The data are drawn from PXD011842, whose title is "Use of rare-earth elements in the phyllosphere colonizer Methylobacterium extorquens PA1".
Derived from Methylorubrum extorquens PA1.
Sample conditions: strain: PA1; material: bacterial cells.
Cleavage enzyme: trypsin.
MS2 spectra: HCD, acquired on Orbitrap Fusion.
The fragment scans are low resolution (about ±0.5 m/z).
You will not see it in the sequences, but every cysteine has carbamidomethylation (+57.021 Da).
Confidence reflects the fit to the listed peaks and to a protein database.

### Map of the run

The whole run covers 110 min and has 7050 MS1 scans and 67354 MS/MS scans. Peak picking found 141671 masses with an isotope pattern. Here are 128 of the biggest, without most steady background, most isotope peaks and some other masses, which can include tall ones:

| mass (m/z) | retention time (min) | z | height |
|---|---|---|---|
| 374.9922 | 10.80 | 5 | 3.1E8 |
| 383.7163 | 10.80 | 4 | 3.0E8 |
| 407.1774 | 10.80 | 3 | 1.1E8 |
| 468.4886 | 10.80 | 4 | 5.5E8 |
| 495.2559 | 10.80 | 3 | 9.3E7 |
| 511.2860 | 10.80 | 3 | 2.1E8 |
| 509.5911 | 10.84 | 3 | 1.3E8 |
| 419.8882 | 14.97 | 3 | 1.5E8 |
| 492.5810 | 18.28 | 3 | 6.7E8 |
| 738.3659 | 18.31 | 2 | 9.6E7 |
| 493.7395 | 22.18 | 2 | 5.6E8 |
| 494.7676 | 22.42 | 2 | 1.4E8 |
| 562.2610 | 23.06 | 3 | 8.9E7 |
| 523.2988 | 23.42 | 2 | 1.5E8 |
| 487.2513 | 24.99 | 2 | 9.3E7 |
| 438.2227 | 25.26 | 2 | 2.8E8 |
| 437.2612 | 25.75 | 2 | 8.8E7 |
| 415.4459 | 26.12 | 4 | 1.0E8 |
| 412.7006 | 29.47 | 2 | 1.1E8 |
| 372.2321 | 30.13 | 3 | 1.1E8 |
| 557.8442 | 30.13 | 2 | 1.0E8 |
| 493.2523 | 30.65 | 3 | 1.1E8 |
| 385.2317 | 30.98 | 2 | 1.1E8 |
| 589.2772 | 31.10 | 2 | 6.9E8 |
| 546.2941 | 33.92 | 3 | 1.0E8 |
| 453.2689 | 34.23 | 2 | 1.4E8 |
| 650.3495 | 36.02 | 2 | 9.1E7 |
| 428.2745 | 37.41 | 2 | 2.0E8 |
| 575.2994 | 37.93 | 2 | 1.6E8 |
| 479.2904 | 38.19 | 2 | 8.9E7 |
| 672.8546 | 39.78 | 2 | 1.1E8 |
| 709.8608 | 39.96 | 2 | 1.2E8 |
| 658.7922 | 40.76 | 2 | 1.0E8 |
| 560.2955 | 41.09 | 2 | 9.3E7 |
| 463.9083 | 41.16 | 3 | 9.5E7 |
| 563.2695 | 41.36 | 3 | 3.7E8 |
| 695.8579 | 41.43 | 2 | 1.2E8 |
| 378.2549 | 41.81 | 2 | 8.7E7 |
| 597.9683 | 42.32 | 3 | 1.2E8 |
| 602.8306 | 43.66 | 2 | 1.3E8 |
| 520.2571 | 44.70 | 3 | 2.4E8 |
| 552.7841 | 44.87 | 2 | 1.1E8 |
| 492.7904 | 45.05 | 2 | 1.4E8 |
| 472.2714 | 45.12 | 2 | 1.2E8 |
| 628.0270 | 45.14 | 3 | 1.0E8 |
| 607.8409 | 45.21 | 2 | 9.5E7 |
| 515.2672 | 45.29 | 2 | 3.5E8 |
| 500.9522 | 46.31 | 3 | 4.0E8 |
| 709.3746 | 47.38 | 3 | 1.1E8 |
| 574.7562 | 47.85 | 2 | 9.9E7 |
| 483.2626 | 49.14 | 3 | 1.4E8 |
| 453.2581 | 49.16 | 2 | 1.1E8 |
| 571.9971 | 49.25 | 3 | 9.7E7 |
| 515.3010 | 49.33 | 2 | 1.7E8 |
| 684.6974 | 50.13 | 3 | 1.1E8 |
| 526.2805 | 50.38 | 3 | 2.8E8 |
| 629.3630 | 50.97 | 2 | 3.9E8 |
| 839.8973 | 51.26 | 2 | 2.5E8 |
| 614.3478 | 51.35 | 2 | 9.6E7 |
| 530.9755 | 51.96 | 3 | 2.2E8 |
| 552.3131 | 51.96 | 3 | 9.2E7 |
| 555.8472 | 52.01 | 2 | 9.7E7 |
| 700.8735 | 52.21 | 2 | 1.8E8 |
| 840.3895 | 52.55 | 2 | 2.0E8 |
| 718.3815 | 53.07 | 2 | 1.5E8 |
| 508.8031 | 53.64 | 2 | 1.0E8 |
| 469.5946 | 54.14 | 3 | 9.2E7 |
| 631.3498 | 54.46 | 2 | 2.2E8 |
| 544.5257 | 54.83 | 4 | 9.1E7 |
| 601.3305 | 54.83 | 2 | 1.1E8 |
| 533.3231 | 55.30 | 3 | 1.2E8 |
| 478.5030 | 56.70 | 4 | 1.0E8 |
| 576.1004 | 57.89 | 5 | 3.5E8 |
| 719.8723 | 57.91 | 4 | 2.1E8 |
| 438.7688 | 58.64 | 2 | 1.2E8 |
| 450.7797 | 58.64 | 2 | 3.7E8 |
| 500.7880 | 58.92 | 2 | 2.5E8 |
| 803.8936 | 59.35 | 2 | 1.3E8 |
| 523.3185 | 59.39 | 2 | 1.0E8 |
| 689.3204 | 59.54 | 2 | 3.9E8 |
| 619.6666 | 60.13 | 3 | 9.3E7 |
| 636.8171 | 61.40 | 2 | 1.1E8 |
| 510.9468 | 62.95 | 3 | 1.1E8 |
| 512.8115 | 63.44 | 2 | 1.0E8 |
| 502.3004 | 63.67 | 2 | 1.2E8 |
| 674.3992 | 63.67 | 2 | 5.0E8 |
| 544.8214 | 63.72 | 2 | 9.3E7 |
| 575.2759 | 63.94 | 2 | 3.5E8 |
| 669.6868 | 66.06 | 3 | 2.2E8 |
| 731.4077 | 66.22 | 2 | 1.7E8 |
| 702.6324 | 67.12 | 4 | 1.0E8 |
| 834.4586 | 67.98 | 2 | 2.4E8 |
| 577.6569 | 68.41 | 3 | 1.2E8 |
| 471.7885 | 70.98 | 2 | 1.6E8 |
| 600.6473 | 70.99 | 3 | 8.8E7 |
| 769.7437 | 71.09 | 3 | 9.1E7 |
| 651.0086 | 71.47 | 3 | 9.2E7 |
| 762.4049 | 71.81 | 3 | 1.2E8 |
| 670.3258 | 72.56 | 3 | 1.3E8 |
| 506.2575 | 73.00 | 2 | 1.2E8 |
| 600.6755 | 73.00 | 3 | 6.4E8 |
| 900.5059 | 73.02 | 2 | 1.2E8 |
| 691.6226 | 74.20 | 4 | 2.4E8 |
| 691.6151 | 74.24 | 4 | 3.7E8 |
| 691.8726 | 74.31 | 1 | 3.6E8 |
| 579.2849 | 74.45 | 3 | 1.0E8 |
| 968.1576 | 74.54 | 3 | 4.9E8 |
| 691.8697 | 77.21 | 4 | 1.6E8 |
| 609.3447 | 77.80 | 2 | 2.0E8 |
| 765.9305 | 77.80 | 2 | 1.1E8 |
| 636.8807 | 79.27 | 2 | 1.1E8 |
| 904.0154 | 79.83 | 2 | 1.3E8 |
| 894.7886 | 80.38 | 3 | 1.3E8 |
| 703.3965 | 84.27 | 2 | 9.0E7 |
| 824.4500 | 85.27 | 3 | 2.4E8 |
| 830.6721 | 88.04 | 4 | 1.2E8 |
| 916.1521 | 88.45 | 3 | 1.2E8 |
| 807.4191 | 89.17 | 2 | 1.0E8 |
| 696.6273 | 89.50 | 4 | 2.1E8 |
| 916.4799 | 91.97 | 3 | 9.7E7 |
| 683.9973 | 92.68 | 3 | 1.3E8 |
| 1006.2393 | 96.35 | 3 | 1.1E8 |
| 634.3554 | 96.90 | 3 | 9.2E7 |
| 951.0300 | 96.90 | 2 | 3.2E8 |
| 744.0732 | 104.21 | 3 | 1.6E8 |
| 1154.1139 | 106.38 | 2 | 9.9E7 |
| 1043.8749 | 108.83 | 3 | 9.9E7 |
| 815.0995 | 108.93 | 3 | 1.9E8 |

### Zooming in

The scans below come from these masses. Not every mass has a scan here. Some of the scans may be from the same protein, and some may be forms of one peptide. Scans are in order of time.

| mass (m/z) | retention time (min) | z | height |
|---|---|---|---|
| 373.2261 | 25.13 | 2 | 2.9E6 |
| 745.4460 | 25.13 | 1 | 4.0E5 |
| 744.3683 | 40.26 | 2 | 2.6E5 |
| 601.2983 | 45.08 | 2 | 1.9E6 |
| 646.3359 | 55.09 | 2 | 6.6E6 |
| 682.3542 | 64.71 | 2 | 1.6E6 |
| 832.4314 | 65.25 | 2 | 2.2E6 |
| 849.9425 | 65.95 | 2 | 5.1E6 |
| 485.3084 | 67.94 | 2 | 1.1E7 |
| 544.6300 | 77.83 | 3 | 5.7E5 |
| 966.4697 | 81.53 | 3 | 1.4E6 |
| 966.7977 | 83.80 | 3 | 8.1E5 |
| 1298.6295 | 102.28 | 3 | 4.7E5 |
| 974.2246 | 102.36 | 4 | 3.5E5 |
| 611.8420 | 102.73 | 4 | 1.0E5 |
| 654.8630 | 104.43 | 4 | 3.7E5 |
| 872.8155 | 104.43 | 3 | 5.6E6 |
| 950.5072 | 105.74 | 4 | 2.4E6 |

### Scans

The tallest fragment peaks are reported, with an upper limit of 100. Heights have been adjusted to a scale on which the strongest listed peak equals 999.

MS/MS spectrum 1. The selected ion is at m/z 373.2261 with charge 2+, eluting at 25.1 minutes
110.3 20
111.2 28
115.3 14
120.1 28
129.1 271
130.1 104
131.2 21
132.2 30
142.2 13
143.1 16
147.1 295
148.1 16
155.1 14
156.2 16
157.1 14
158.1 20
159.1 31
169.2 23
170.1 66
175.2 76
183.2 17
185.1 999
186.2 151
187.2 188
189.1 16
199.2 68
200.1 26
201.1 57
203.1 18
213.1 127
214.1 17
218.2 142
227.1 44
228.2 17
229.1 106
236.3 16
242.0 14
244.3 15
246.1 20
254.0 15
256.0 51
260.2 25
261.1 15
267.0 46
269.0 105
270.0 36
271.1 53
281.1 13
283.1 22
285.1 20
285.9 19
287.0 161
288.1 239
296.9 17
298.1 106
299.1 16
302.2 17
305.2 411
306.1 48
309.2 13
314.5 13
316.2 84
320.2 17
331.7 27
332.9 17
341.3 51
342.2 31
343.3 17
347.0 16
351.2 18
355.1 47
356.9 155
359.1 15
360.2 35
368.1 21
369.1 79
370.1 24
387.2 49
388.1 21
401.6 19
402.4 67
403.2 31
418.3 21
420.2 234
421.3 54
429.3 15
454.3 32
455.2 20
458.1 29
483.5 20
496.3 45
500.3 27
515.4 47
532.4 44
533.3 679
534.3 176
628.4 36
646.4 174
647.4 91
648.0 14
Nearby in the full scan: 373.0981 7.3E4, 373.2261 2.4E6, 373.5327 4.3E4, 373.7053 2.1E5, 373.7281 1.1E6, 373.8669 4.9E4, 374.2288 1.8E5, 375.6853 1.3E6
What each peak is: y1 +K (147.1), y2 +A (218.2), y3 +S (305.2), y4 +D (420.2), y5 +L (533.3), y6 +L (646.4), b2 +VL (213.1), y1-H2O (129.1), y2-NH3 (201.1), y3-NH3 (288.1), y6-H2O (628.4), a2 (185.1), a3 (298.1), y4 isotope (421.3), y5 isotope (534.3), y6 isotope (647.4)
Interpretation: VLLDSAK, probability 0.99
From: Aconitate hydratase (Mchl_2862, B7KPW5, Methylorubrum extorquens)

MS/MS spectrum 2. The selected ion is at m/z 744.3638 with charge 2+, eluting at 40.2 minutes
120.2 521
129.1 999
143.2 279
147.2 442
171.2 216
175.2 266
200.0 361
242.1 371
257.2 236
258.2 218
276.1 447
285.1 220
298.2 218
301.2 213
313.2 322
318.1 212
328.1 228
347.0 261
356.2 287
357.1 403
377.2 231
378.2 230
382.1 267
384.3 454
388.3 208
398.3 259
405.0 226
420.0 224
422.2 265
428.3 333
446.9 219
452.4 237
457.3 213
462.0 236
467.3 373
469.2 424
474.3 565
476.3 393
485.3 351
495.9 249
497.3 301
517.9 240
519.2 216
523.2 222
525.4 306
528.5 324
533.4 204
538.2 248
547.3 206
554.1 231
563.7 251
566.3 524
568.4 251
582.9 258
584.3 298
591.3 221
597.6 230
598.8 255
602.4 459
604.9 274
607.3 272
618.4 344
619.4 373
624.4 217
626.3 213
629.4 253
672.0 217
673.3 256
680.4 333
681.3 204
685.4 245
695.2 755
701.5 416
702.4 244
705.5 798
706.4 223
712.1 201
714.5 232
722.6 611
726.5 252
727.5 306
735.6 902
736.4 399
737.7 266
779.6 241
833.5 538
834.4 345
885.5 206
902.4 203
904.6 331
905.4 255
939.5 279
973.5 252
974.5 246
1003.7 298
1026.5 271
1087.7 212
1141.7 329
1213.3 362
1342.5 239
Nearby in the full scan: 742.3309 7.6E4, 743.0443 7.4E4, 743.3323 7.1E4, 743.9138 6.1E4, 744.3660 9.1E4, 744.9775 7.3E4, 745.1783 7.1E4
What each peak is: y1 +K (147.2), y3 +FK (422.2), y7 (939.5), y8 +S (1026.5), y9 +D (1141.7), b2 +AG (129.1), b3 +F (276.1), b4 +A (347.0), b5 +D (462.0), b9^2 (469.2), y2-H2O (257.2), y11^2 or b7 (680.4), precursor-H2O^2 (735.6), imm F (120.2)
Interpretation: AGFADSMEKEFKK, probability 0.99
From: Aconitate hydratase (Mchl_2862, B7KPW5, Methylorubrum extorquens)

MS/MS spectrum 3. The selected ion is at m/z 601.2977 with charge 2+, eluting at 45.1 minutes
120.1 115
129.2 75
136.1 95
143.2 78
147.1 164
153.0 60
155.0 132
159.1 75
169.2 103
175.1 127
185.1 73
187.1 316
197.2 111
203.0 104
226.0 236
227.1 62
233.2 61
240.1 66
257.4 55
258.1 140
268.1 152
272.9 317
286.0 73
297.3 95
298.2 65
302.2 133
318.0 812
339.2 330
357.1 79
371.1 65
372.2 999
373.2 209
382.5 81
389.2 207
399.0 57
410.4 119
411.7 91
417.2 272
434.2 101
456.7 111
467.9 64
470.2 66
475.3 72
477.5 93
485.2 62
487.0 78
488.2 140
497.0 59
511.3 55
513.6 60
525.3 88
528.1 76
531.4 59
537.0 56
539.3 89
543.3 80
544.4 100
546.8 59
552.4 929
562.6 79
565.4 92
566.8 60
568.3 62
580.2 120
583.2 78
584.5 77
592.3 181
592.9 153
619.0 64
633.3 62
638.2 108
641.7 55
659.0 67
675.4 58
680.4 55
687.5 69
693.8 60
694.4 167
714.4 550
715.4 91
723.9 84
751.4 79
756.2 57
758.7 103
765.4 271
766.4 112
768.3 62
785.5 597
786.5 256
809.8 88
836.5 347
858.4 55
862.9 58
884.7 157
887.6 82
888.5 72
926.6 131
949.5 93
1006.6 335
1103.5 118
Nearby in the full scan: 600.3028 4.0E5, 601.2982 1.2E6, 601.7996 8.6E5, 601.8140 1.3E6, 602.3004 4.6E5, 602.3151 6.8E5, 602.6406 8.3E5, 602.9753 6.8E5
What each peak is: y1 +K (147.1), y3 +PQ (372.2), y5 +GD (544.4), y7 +LG (714.4), y8 +A (785.5), b2 +DA (187.1), b3 +M (318.0), b4 +V (417.2), b5 +A (488.2), y1-H2O (129.2), y2-NH3 (258.1), a2 (159.1), a4 (389.2), precursor-H2O^2 (592.3), y3 isotope (373.2), y8 isotope (786.5)
Interpretation: DAMVALGGDPQK, probability 0.99
From: Aconitate hydratase (Mchl_2862, B7KPW5, Methylorubrum extorquens)

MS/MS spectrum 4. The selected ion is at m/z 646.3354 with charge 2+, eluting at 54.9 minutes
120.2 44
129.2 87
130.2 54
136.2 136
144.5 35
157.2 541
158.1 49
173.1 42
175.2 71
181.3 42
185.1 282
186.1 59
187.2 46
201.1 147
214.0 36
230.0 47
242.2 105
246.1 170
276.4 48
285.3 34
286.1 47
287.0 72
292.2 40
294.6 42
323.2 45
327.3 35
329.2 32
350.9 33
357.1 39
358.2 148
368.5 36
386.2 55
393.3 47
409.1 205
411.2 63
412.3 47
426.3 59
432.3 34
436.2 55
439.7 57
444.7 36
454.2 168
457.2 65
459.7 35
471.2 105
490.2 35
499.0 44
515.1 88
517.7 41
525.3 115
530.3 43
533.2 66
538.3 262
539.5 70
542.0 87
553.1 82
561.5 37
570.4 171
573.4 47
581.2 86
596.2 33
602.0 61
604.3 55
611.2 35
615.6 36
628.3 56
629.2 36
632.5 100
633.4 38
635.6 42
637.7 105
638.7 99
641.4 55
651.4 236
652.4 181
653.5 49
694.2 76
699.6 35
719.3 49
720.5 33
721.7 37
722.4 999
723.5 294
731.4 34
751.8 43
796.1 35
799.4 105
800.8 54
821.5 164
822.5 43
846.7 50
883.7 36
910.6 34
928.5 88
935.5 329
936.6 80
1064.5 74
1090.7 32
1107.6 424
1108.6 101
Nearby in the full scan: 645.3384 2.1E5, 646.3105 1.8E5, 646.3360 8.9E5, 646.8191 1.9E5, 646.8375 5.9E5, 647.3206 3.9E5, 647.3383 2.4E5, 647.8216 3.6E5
What each peak is: y1 +R (175.2), y2 +A (246.1), y3 +Y (409.1), y4 +E (538.3), y5 +L (651.4), y6 +A (722.4), y7 +V (821.5), y8 +N (935.5), y10 +GD (1107.6), b2 +AL (185.1), b3 +G (242.2), b4 +D (357.1), b5 +N (471.2), b6 +V (570.4), b7 +A (641.4), b5-NH3 (454.2), a2 (157.2), a4 (329.2), imm Y (136.2), y6 isotope (723.5), y7 isotope (822.5), y8 isotope (936.6), y10 isotope (1108.6)
Interpretation: ALGDNVALEYAR, probability 0.99
From: Aconitate hydratase (Mchl_2862, B7KPW5, Methylorubrum extorquens)

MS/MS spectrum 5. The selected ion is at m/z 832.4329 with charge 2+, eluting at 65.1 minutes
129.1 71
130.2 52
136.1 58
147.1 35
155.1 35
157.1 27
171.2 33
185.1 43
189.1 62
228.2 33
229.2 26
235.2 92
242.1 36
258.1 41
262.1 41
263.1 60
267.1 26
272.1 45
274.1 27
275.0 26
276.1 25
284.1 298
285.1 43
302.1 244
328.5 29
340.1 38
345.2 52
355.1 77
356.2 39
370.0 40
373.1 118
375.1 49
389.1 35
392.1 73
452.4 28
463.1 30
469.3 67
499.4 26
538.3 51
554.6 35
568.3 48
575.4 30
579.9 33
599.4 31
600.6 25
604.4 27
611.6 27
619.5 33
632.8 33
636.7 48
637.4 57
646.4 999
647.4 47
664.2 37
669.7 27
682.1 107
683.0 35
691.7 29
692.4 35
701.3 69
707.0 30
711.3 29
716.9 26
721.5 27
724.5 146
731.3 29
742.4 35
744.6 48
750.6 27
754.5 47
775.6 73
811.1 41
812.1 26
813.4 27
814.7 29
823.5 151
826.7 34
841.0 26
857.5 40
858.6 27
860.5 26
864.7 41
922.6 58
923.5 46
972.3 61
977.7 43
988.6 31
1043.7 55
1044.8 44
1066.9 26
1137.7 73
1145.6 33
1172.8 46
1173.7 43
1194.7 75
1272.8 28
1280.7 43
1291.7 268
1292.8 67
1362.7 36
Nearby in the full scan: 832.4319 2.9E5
What each peak is: y1 +K (147.1), y6 (724.5), y10 (1137.7), y11 +G (1194.7), y12 +P (1291.7), y12^2 (646.4), y13 +A (1362.7), y13^2 (682.1), b3 +TSL (302.1), b8 (742.4), b2-H2O (171.2), b3-H2O (284.1), b5-H2O (452.4), a6 (499.4), y12 isotope (1292.8)
Interpretation: TSLAPGSQVVGEYLDK, probability 0.99
From: Aconitate hydratase (Mchl_2862, B7KPW5, Methylorubrum extorquens)

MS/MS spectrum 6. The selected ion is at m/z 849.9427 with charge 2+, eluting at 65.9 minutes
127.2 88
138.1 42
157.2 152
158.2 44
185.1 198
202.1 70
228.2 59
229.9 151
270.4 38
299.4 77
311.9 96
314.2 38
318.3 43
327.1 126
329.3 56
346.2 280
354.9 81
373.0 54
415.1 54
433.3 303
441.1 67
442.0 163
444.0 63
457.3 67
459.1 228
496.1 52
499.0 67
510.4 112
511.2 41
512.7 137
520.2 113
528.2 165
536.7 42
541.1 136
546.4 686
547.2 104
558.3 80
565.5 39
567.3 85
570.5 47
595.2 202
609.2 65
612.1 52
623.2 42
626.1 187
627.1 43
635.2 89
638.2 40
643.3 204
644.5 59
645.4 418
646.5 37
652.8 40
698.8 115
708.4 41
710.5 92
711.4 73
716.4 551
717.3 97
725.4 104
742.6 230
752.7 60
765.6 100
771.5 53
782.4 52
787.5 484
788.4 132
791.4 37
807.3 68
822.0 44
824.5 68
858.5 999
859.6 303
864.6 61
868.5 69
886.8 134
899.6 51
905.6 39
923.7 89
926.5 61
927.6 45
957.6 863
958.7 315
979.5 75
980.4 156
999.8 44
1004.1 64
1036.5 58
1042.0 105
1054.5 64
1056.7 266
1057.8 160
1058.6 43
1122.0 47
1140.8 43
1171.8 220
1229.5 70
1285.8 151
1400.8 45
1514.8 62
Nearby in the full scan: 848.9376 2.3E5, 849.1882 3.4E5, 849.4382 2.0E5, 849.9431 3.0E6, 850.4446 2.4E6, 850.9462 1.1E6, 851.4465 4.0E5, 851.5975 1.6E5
What each peak is: y3 +GNR (346.2), y4 +S (433.3), y5 +L (546.4), y6 +V (645.4), y7 +A (716.4), y8 +A (787.5), y9 +A (858.5), y10 +V (957.6), y11 +V (1056.7), y12 +D (1171.8), y13 +N (1285.8), y14 +D (1400.8), y15 +N (1514.8), b2 +AI (185.1), b3 +N (299.4), b5 +DN (528.2), b6 +D (643.3), b7 +V (742.6), b11 (1054.5), y3-NH3 (329.3), b5-H2O (510.4), b6-NH3 (626.1), b7-NH3 (725.4), b8-NH3 (824.5), b11-H2O (1036.5), a2 or y1-H2O (157.2), y5 isotope (547.2), b6-NH3 isotope (627.1), y6 isotope (646.5), y7 isotope (717.3), y8 isotope (788.4), y9 isotope (859.6), y10 isotope (958.7), y11 isotope (1057.8)
Interpretation: AINDNDVVAAAVLSGNR, probability 0.99
From: Aconitate hydratase (Mchl_2862, B7KPW5, Methylorubrum extorquens)

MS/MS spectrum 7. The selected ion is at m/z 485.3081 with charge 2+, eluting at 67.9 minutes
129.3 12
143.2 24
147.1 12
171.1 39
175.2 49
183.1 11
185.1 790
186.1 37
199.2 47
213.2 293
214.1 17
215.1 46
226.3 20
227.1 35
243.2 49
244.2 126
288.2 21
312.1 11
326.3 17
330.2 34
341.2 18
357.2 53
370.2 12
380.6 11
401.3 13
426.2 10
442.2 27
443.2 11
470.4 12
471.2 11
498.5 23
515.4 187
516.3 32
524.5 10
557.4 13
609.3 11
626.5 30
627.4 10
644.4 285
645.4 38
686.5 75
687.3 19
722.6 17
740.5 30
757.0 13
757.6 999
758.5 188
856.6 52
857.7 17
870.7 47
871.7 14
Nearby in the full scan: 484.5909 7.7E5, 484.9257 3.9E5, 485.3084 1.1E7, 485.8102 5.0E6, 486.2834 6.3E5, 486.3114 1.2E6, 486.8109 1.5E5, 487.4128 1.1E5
What each peak is: y1 +R (175.2), y2 +L (288.2), y4 +NL (515.4), y5 +E (644.4), y6 +L (757.6), y7 +I (870.7), b2 +VI (213.2), y4-NH3 (498.5), y5-H2O (626.5), y6-NH3 (740.5), a2 (185.1), y4 isotope (516.3), y5-H2O isotope (627.4), y5 isotope (645.4), y6 isotope (758.5), y7 isotope (871.7)
Interpretation: VILENLLR, probability 0.99
From: Aconitate hydratase (Mchl_2862, B7KPW5, Methylorubrum extorquens)

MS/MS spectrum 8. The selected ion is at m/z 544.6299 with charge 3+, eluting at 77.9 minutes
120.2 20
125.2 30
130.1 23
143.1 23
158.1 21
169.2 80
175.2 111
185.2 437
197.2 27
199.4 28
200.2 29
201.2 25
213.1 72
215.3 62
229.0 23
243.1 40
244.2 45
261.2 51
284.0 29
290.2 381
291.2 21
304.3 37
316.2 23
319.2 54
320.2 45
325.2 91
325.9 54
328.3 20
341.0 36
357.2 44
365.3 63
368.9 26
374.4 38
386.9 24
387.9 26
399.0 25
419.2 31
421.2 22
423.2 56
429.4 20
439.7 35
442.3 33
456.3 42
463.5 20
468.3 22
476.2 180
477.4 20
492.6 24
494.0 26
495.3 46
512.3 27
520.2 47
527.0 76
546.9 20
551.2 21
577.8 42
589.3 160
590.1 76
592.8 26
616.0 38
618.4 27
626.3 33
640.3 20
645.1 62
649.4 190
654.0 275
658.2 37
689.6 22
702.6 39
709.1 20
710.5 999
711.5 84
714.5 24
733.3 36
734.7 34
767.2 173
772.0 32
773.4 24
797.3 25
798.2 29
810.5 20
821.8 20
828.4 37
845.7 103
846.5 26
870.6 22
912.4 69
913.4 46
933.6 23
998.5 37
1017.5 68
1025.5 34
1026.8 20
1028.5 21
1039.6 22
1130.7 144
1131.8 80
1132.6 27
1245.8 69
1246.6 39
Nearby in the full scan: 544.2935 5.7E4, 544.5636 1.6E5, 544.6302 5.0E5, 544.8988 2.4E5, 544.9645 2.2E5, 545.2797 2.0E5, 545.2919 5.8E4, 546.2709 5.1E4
What each peak is: y1 +R (175.2), y2 +D (290.2), y9^2 (589.3), y10^2 +E (654.0), y11^2 +L (710.5), y12^2 +I (767.2), b2 +VI (213.1), a2 (185.2), y7^2 or b8^2 (476.2), imm F (120.2)
Interpretation: VILENLLRFEDDR, probability 0.99
From: Aconitate hydratase (Mchl_2862, B7KPW5, Methylorubrum extorquens)

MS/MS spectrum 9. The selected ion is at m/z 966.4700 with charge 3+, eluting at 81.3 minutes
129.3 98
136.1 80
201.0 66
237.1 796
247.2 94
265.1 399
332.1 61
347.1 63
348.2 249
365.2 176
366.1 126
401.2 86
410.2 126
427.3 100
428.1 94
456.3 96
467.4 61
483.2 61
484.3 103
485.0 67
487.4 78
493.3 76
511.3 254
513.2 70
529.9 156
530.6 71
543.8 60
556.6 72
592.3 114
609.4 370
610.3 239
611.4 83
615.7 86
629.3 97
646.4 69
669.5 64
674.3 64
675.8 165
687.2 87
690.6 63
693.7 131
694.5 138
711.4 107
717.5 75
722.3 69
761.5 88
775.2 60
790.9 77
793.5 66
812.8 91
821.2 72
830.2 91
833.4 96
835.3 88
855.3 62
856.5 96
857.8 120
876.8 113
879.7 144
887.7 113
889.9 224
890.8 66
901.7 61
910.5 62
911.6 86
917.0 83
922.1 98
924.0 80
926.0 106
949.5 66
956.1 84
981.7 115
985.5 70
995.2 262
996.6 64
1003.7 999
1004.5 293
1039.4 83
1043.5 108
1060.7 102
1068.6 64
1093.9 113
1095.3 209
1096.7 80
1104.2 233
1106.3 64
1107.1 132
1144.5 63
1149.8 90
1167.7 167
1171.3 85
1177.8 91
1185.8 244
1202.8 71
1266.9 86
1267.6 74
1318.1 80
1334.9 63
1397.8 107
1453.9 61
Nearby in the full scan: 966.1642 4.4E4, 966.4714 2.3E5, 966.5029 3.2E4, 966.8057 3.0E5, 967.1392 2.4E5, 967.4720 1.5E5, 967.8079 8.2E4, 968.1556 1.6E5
What each peak is: y3 +SMK (365.2), y5 +PF (609.4), y6 +L (722.3), y7 +A (793.5), y9 +ST (981.7), y10 +D (1096.7), y11 +A (1167.7), y16^2 (855.3), y19^2 +PEA (1003.7), b2 +TY (265.1), b16^2 (901.7), y5-NH3 (592.3), y14-H2O^2 (717.5), b2-H2O (247.2), b4-H2O (511.3), b5-H2O (674.3), a2 (237.1), b3-H2O or y3-NH3 (348.2), y23^2 or b23^2 (1266.9), imm Y (136.1)
Interpretation: TYTYYSIPEAEKNGLADSTALPFSMK, probability 0.99
From: Aconitate hydratase (Mchl_2862, B7KPW5, Methylorubrum extorquens)

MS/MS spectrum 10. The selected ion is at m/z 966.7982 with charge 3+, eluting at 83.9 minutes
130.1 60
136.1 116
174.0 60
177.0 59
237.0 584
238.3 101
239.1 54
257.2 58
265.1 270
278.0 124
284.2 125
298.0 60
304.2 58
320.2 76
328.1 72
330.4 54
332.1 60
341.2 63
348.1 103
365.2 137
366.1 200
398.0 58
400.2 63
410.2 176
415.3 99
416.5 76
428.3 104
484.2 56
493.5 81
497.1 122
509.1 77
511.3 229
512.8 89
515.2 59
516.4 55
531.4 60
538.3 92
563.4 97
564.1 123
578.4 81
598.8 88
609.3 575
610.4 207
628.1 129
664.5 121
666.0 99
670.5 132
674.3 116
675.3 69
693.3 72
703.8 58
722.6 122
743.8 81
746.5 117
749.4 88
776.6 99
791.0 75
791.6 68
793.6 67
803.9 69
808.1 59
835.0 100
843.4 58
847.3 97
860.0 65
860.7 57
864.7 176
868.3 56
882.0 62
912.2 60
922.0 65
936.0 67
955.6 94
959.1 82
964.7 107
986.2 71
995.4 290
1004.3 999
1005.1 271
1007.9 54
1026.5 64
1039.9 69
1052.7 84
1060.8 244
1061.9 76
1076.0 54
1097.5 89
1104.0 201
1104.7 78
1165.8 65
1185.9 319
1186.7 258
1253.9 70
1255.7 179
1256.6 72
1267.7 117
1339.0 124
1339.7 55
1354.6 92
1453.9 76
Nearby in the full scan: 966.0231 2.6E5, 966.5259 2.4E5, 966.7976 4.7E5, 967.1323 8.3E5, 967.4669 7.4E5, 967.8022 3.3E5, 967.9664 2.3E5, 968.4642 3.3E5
What each peak is: y2 +MK (278.0), y3 +S (365.2), y5 +PF (609.3), y18^2 (955.6), y19^2 +P (1004.3), y20^2 +I (1060.8), y21^2 +S (1104.0), y22^2 +Y (1185.9), b2 +TY (265.1), b3 +T (366.1), y1-NH3 (130.1), b5-H2O (674.3), a2 (237.0), b3-H2O or y3-NH3 (348.1), imm Y (136.1), y5 isotope (610.4)
Interpretation: TYTYYSIPEAEKN(+0.98)GLADSTALPFSMK, probability 0.30 / none of these, probability 0.70
From: Aconitate hydratase (Mchl_2862, B7KPW5, Methylorubrum extorquens), if the peptide is right

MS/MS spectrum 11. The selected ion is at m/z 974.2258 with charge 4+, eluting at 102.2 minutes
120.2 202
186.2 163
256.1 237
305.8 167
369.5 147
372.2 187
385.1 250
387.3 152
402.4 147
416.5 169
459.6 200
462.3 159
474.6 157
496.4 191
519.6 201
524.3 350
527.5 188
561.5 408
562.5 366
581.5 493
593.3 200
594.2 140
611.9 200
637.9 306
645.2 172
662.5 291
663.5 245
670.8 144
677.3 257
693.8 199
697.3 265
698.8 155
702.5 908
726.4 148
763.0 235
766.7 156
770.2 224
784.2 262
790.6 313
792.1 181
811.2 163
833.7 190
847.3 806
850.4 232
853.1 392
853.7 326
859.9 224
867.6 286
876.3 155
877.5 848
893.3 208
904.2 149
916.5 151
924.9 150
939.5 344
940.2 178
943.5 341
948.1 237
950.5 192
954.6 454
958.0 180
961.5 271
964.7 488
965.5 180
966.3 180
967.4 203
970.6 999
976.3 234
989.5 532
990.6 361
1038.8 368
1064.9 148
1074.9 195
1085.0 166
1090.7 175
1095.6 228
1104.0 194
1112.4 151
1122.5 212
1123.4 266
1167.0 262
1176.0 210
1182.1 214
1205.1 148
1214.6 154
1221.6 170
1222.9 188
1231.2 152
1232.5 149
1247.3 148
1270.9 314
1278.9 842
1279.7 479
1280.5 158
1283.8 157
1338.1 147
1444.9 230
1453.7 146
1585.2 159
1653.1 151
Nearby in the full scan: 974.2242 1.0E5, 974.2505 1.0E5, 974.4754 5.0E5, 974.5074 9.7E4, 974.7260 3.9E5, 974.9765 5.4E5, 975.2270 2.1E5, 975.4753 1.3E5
What each peak is: y3 +WTR (462.3), y4 +V (561.5), y5 +T (662.5), y6 +Q (790.6), y7 +S (877.5), y8 +L (990.6), y22^2 (1278.9), y22^3 (853.1), b3 +WGQ (372.2), b6 +SAF (677.3), b11-H2O (1221.6), b10-H2O or y29^3 (1122.5), imm F (120.2)
Interpretation: WGQSAFDNFSVVPPGTGICHQVNLEYLSQTVWTR, probability 0.90
From: Aconitate hydratase (Mchl_2862, B7KPW5, Methylorubrum extorquens)

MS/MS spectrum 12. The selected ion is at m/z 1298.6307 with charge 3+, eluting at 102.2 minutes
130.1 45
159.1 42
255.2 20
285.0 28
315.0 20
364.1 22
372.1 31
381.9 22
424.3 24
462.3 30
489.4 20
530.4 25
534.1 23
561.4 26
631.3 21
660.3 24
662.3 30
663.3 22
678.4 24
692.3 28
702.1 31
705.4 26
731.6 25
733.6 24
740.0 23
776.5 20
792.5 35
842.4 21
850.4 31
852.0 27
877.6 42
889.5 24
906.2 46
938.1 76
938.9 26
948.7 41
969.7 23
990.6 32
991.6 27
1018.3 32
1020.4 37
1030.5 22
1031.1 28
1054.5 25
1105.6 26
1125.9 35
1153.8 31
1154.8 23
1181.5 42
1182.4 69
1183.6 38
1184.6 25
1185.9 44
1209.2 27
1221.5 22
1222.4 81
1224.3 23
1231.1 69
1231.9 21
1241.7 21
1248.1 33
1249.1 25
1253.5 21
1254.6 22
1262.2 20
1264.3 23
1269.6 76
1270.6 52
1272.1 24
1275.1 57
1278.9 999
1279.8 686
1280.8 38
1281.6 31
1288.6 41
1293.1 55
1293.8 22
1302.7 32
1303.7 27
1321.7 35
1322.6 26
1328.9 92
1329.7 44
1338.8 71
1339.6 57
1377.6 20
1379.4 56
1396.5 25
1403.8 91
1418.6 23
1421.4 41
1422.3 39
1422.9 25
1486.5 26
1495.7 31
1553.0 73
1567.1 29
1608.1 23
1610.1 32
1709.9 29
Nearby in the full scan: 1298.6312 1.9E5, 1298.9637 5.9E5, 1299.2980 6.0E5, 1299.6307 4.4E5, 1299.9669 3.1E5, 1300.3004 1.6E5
Same neutral mass as scan 11, in a different charge state and at about the same time. Shared peaks include scan 11's y3, y4, y5, y7, y8 and y22^2.
What each peak is: y3 +WTR (462.3), y4 +V (561.4), y5 +T (662.3), y7 +SQ (877.6), y8 +L (990.6), y9 +Y (1153.8), y22^2 (1278.9), y25^2 +SVV (1421.4), b5 (530.4), b7 +FD (792.5), b12 (1338.8), b28^2 (1553.0), b8-NH3 (889.5), b12-NH3 (1321.7), y9 isotope (1154.8), b12-NH3 isotope (1322.6), b12 isotope (1339.6)
Interpretation: WGQSAFDNFSVVPPGTGICHQVNLEYLSQTVWTR, probability 0.90
From: Aconitate hydratase (Mchl_2862, B7KPW5, Methylorubrum extorquens)

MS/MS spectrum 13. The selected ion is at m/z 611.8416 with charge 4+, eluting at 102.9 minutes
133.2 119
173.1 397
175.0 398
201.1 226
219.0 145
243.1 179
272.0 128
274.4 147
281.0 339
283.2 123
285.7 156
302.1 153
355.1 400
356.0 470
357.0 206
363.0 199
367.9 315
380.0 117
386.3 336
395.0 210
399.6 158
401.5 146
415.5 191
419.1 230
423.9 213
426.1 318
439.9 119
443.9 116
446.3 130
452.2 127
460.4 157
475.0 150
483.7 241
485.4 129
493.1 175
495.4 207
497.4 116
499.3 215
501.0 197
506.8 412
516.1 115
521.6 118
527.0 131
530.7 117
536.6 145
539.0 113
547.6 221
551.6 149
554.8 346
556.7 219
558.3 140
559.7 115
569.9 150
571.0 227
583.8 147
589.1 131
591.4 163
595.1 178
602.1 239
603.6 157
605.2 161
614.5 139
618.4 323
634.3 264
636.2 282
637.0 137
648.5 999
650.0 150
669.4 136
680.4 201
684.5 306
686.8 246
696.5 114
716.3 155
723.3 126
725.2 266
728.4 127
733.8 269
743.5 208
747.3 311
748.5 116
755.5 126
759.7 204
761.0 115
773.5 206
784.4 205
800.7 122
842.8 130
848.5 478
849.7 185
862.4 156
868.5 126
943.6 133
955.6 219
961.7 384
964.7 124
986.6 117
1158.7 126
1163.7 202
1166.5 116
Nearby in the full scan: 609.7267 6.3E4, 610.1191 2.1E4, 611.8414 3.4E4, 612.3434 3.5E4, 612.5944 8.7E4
What each peak is: y1 +R (175.0), y3 +ML (419.1), y5 +TQ (648.5), y6 +V (747.3), y7 +T (848.5), y8 +L (961.7), b2 +LS (201.1), b4 +GK (386.3), b5 +L (499.3), b7 +PE (725.2), a2 (173.1), y6 isotope (748.5)
Interpretation: LSGKLPEGTTATDLVLTVTQMLR, probability 0.99
From: Aconitate hydratase (Mchl_2862, B7KPW5, Methylorubrum extorquens)

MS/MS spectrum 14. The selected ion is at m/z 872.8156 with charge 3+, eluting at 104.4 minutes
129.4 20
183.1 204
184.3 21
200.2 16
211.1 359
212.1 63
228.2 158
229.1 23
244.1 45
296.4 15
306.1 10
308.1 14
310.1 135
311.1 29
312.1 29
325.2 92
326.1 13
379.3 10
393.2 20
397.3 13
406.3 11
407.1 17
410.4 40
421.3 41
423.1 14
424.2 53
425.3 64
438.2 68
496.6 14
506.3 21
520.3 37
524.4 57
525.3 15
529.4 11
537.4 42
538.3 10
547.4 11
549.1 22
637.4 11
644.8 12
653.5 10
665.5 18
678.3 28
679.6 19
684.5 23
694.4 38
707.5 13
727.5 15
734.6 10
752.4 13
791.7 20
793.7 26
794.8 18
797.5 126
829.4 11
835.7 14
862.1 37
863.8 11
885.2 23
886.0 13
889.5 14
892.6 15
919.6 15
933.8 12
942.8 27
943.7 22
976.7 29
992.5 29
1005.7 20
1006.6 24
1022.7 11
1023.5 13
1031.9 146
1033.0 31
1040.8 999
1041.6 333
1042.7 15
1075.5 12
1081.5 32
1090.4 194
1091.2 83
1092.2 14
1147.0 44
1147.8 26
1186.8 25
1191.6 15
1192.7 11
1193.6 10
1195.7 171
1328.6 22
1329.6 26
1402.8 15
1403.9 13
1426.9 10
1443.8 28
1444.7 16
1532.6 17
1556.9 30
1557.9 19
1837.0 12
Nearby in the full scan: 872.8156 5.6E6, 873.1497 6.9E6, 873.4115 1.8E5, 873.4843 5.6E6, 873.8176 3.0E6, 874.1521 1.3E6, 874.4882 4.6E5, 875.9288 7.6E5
What each peak is: y2 +PK (244.1), y6 (678.3), y9 +IVD (1005.7), y12 +HSV (1328.6), y13 +D (1443.8), y14 +I (1556.9), y16^2 +LV (885.2), y18^2 +VD (992.5), y19^2 +P (1040.8), y20^2 +V (1090.4), b2 +IN (228.2), b3 +P (325.2), b4 +L (438.2), b5 +V (537.4), b2-NH3 (211.1), b4-NH3 (421.3), b5-NH3 (520.3), b15-H2O^2 or y22^3 (797.5), y19-NH3^2 or y19-H2O^2 (1031.9), b5 isotope (538.3), y13 isotope (1444.7), y14 isotope (1557.9)
Interpretation: INPLVPVDLVIDHSVIVDEFGTPK, probability 0.99
From: Aconitate hydratase (Mchl_2862, B7KPW5, Methylorubrum extorquens)

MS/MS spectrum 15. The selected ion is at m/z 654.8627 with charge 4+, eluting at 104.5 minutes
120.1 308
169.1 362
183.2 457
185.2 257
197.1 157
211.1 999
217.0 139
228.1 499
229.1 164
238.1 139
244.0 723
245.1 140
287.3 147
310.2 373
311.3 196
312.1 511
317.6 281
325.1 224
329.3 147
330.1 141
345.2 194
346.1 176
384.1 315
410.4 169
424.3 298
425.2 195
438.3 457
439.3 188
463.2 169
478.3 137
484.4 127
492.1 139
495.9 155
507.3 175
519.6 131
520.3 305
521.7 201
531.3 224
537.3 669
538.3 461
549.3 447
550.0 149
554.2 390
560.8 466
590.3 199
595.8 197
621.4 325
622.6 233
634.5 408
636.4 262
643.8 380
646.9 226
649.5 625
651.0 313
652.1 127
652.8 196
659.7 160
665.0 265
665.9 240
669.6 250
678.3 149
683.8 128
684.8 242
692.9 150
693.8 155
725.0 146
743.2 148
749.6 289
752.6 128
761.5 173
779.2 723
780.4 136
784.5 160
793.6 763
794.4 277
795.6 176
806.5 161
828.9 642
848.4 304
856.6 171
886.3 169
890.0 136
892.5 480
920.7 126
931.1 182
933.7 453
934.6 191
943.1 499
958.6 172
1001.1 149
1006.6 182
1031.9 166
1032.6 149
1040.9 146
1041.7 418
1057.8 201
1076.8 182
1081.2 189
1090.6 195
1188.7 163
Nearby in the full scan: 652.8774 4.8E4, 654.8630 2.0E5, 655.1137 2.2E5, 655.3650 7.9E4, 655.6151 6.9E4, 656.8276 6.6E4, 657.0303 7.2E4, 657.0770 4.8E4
The same neutral mass as scan 14, in a different charge state and at about the same time. Recurring here: scan 14's b2, b3, b4, b5, y2, y6 and y19^2.
What each peak is: y2 +PK (244.0), y3 +T (345.2), y5 +FG (549.3), y6 +E (678.3), y7 +D (793.6), y8 +V (892.5), y12^2 (665.0), y14^2 +ID (779.2), y15^2 +V (828.9), y19^2 (1040.9), b2 +IN (228.1), b3 +P (325.1), b4 +L (438.3), b5 +V (537.3), b6 +P (634.5), b8 +VD (848.4), b15^2 (806.5), imm F (120.1), b4 isotope (439.3)
Interpretation: INPLVPVDLVIDHSVIVDEFGTPK, probability 0.99
From: Aconitate hydratase (Mchl_2862, B7KPW5, Methylorubrum extorquens)

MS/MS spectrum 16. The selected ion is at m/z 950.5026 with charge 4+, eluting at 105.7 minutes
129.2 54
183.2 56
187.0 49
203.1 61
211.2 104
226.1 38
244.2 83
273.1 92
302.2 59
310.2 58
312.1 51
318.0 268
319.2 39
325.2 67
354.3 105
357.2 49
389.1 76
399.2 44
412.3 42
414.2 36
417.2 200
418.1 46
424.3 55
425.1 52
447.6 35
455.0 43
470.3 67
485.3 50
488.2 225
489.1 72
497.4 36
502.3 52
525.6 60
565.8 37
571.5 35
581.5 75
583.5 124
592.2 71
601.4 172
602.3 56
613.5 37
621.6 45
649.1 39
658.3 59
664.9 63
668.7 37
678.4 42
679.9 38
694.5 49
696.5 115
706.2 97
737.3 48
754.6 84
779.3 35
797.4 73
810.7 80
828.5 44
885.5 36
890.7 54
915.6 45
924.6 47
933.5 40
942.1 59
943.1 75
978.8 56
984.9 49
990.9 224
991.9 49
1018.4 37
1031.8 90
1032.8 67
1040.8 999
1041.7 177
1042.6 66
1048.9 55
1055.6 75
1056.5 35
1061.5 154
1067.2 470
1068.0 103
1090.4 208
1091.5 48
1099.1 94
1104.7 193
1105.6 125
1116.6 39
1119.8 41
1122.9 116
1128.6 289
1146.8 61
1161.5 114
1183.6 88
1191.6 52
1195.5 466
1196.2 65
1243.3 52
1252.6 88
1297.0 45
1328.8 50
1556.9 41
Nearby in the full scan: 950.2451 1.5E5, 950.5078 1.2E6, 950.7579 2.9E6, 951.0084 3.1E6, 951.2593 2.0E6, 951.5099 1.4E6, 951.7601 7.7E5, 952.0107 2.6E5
Relative to scan 14, the neutral mass is about 1182.56 Da heavier. The peaks in common include that scan's y2, y6, y12, y14, y19^2 and y20^2.
What each peak is: y2 +PK (244.2), y6 (678.4), y11 (1191.6), y12 +H (1328.8), y14 +ID (1556.9), y19^2 (1040.8), y20^2 +V (1090.4), y21^2 +L (1146.8), y22^2 +P (1195.5), y23^2 +N (1252.6), y27^3 (990.9), y30^3 +GGD (1067.2), y32^3 +AL (1128.6), y33^3 +V (1161.5), b3 +DAM (318.0), b4 +V (417.2), b5 +A (488.2), b6 +L (601.4), b7 +G (658.3), b11 (1055.6), b12 +K (1183.6), b14^2 +IN (706.2), b15^2 +P (754.6), y1-H2O (129.2), y19-H2O^2 (1031.8), b4-H2O (399.2), b5-H2O (470.3), b12-H2O^2 or b6-H2O (583.5), y10 or y31^3 (1104.7), b4 isotope (418.1), b5 isotope (489.1), b6 isotope (602.3), b11 isotope (1056.5)
Interpretation: DAMVALGGDPQKINPLVPVDLVIDHSVIVDEFGTPK, probability 0.99
From: Aconitate hydratase (Mchl_2862, B7KPW5, Methylorubrum extorquens)

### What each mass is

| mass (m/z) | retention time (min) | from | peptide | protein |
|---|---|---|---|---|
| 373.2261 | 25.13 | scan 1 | VLLDSAK | Aconitate hydratase (B7KPW5) |
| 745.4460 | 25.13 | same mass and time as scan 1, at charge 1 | VLLDSAK | Aconitate hydratase (B7KPW5) |
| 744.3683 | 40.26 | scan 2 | AGFADSMEKEFKK | Aconitate hydratase (B7KPW5) |
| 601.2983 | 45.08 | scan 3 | DAMVALGGDPQK | Aconitate hydratase (B7KPW5) |
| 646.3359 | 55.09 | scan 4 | ALGDNVALEYAR | Aconitate hydratase (B7KPW5) |
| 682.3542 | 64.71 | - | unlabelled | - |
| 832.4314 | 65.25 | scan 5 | TSLAPGSQVVGEYLDK | Aconitate hydratase (B7KPW5) |
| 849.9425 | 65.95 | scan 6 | AINDNDVVAAAVLSGNR | Aconitate hydratase (B7KPW5) |
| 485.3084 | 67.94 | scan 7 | VILENLLR | Aconitate hydratase (B7KPW5) |
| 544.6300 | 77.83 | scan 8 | VILENLLRFEDDR | Aconitate hydratase (B7KPW5) |
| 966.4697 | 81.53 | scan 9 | TYTYYSIPEAEKNGLADSTALPFSMK | Aconitate hydratase (B7KPW5) |
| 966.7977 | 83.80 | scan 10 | TYTYYSIPEAEKN(+0.98)GLADSTALPFSMK (only a guess) | Aconitate hydratase (B7KPW5), if the peptide is right |
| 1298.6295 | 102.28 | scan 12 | WGQSAFDNFSVVPPGTGICHQVNLEYLSQTVWTR | Aconitate hydratase (B7KPW5) |
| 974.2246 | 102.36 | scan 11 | WGQSAFDNFSVVPPGTGICHQVNLEYLSQTVWTR | Aconitate hydratase (B7KPW5) |
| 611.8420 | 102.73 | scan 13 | LSGKLPEGTTATDLVLTVTQMLR | Aconitate hydratase (B7KPW5) |
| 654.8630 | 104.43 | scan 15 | INPLVPVDLVIDHSVIVDEFGTPK | Aconitate hydratase (B7KPW5) |
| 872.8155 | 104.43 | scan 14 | INPLVPVDLVIDHSVIVDEFGTPK | Aconitate hydratase (B7KPW5) |
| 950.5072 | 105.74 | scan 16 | DAMVALGGDPQKINPLVPVDLVIDHSVIVDEFGTPK | Aconitate hydratase (B7KPW5) |

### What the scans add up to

- Scans 1, 2, 3, 4, 5, 6, 7, 8, 9, 11, 12, 13, 14, 15 and 16: 13 peptides of Aconitate hydratase (Mchl_2862, B7KPW5, Methylorubrum extorquens). These scans cover residues 19-57, 107-154, 164-197, 256-278, 387-406, 468-483 and 519-535 of its 899 residues. Scan 10 may belong here too.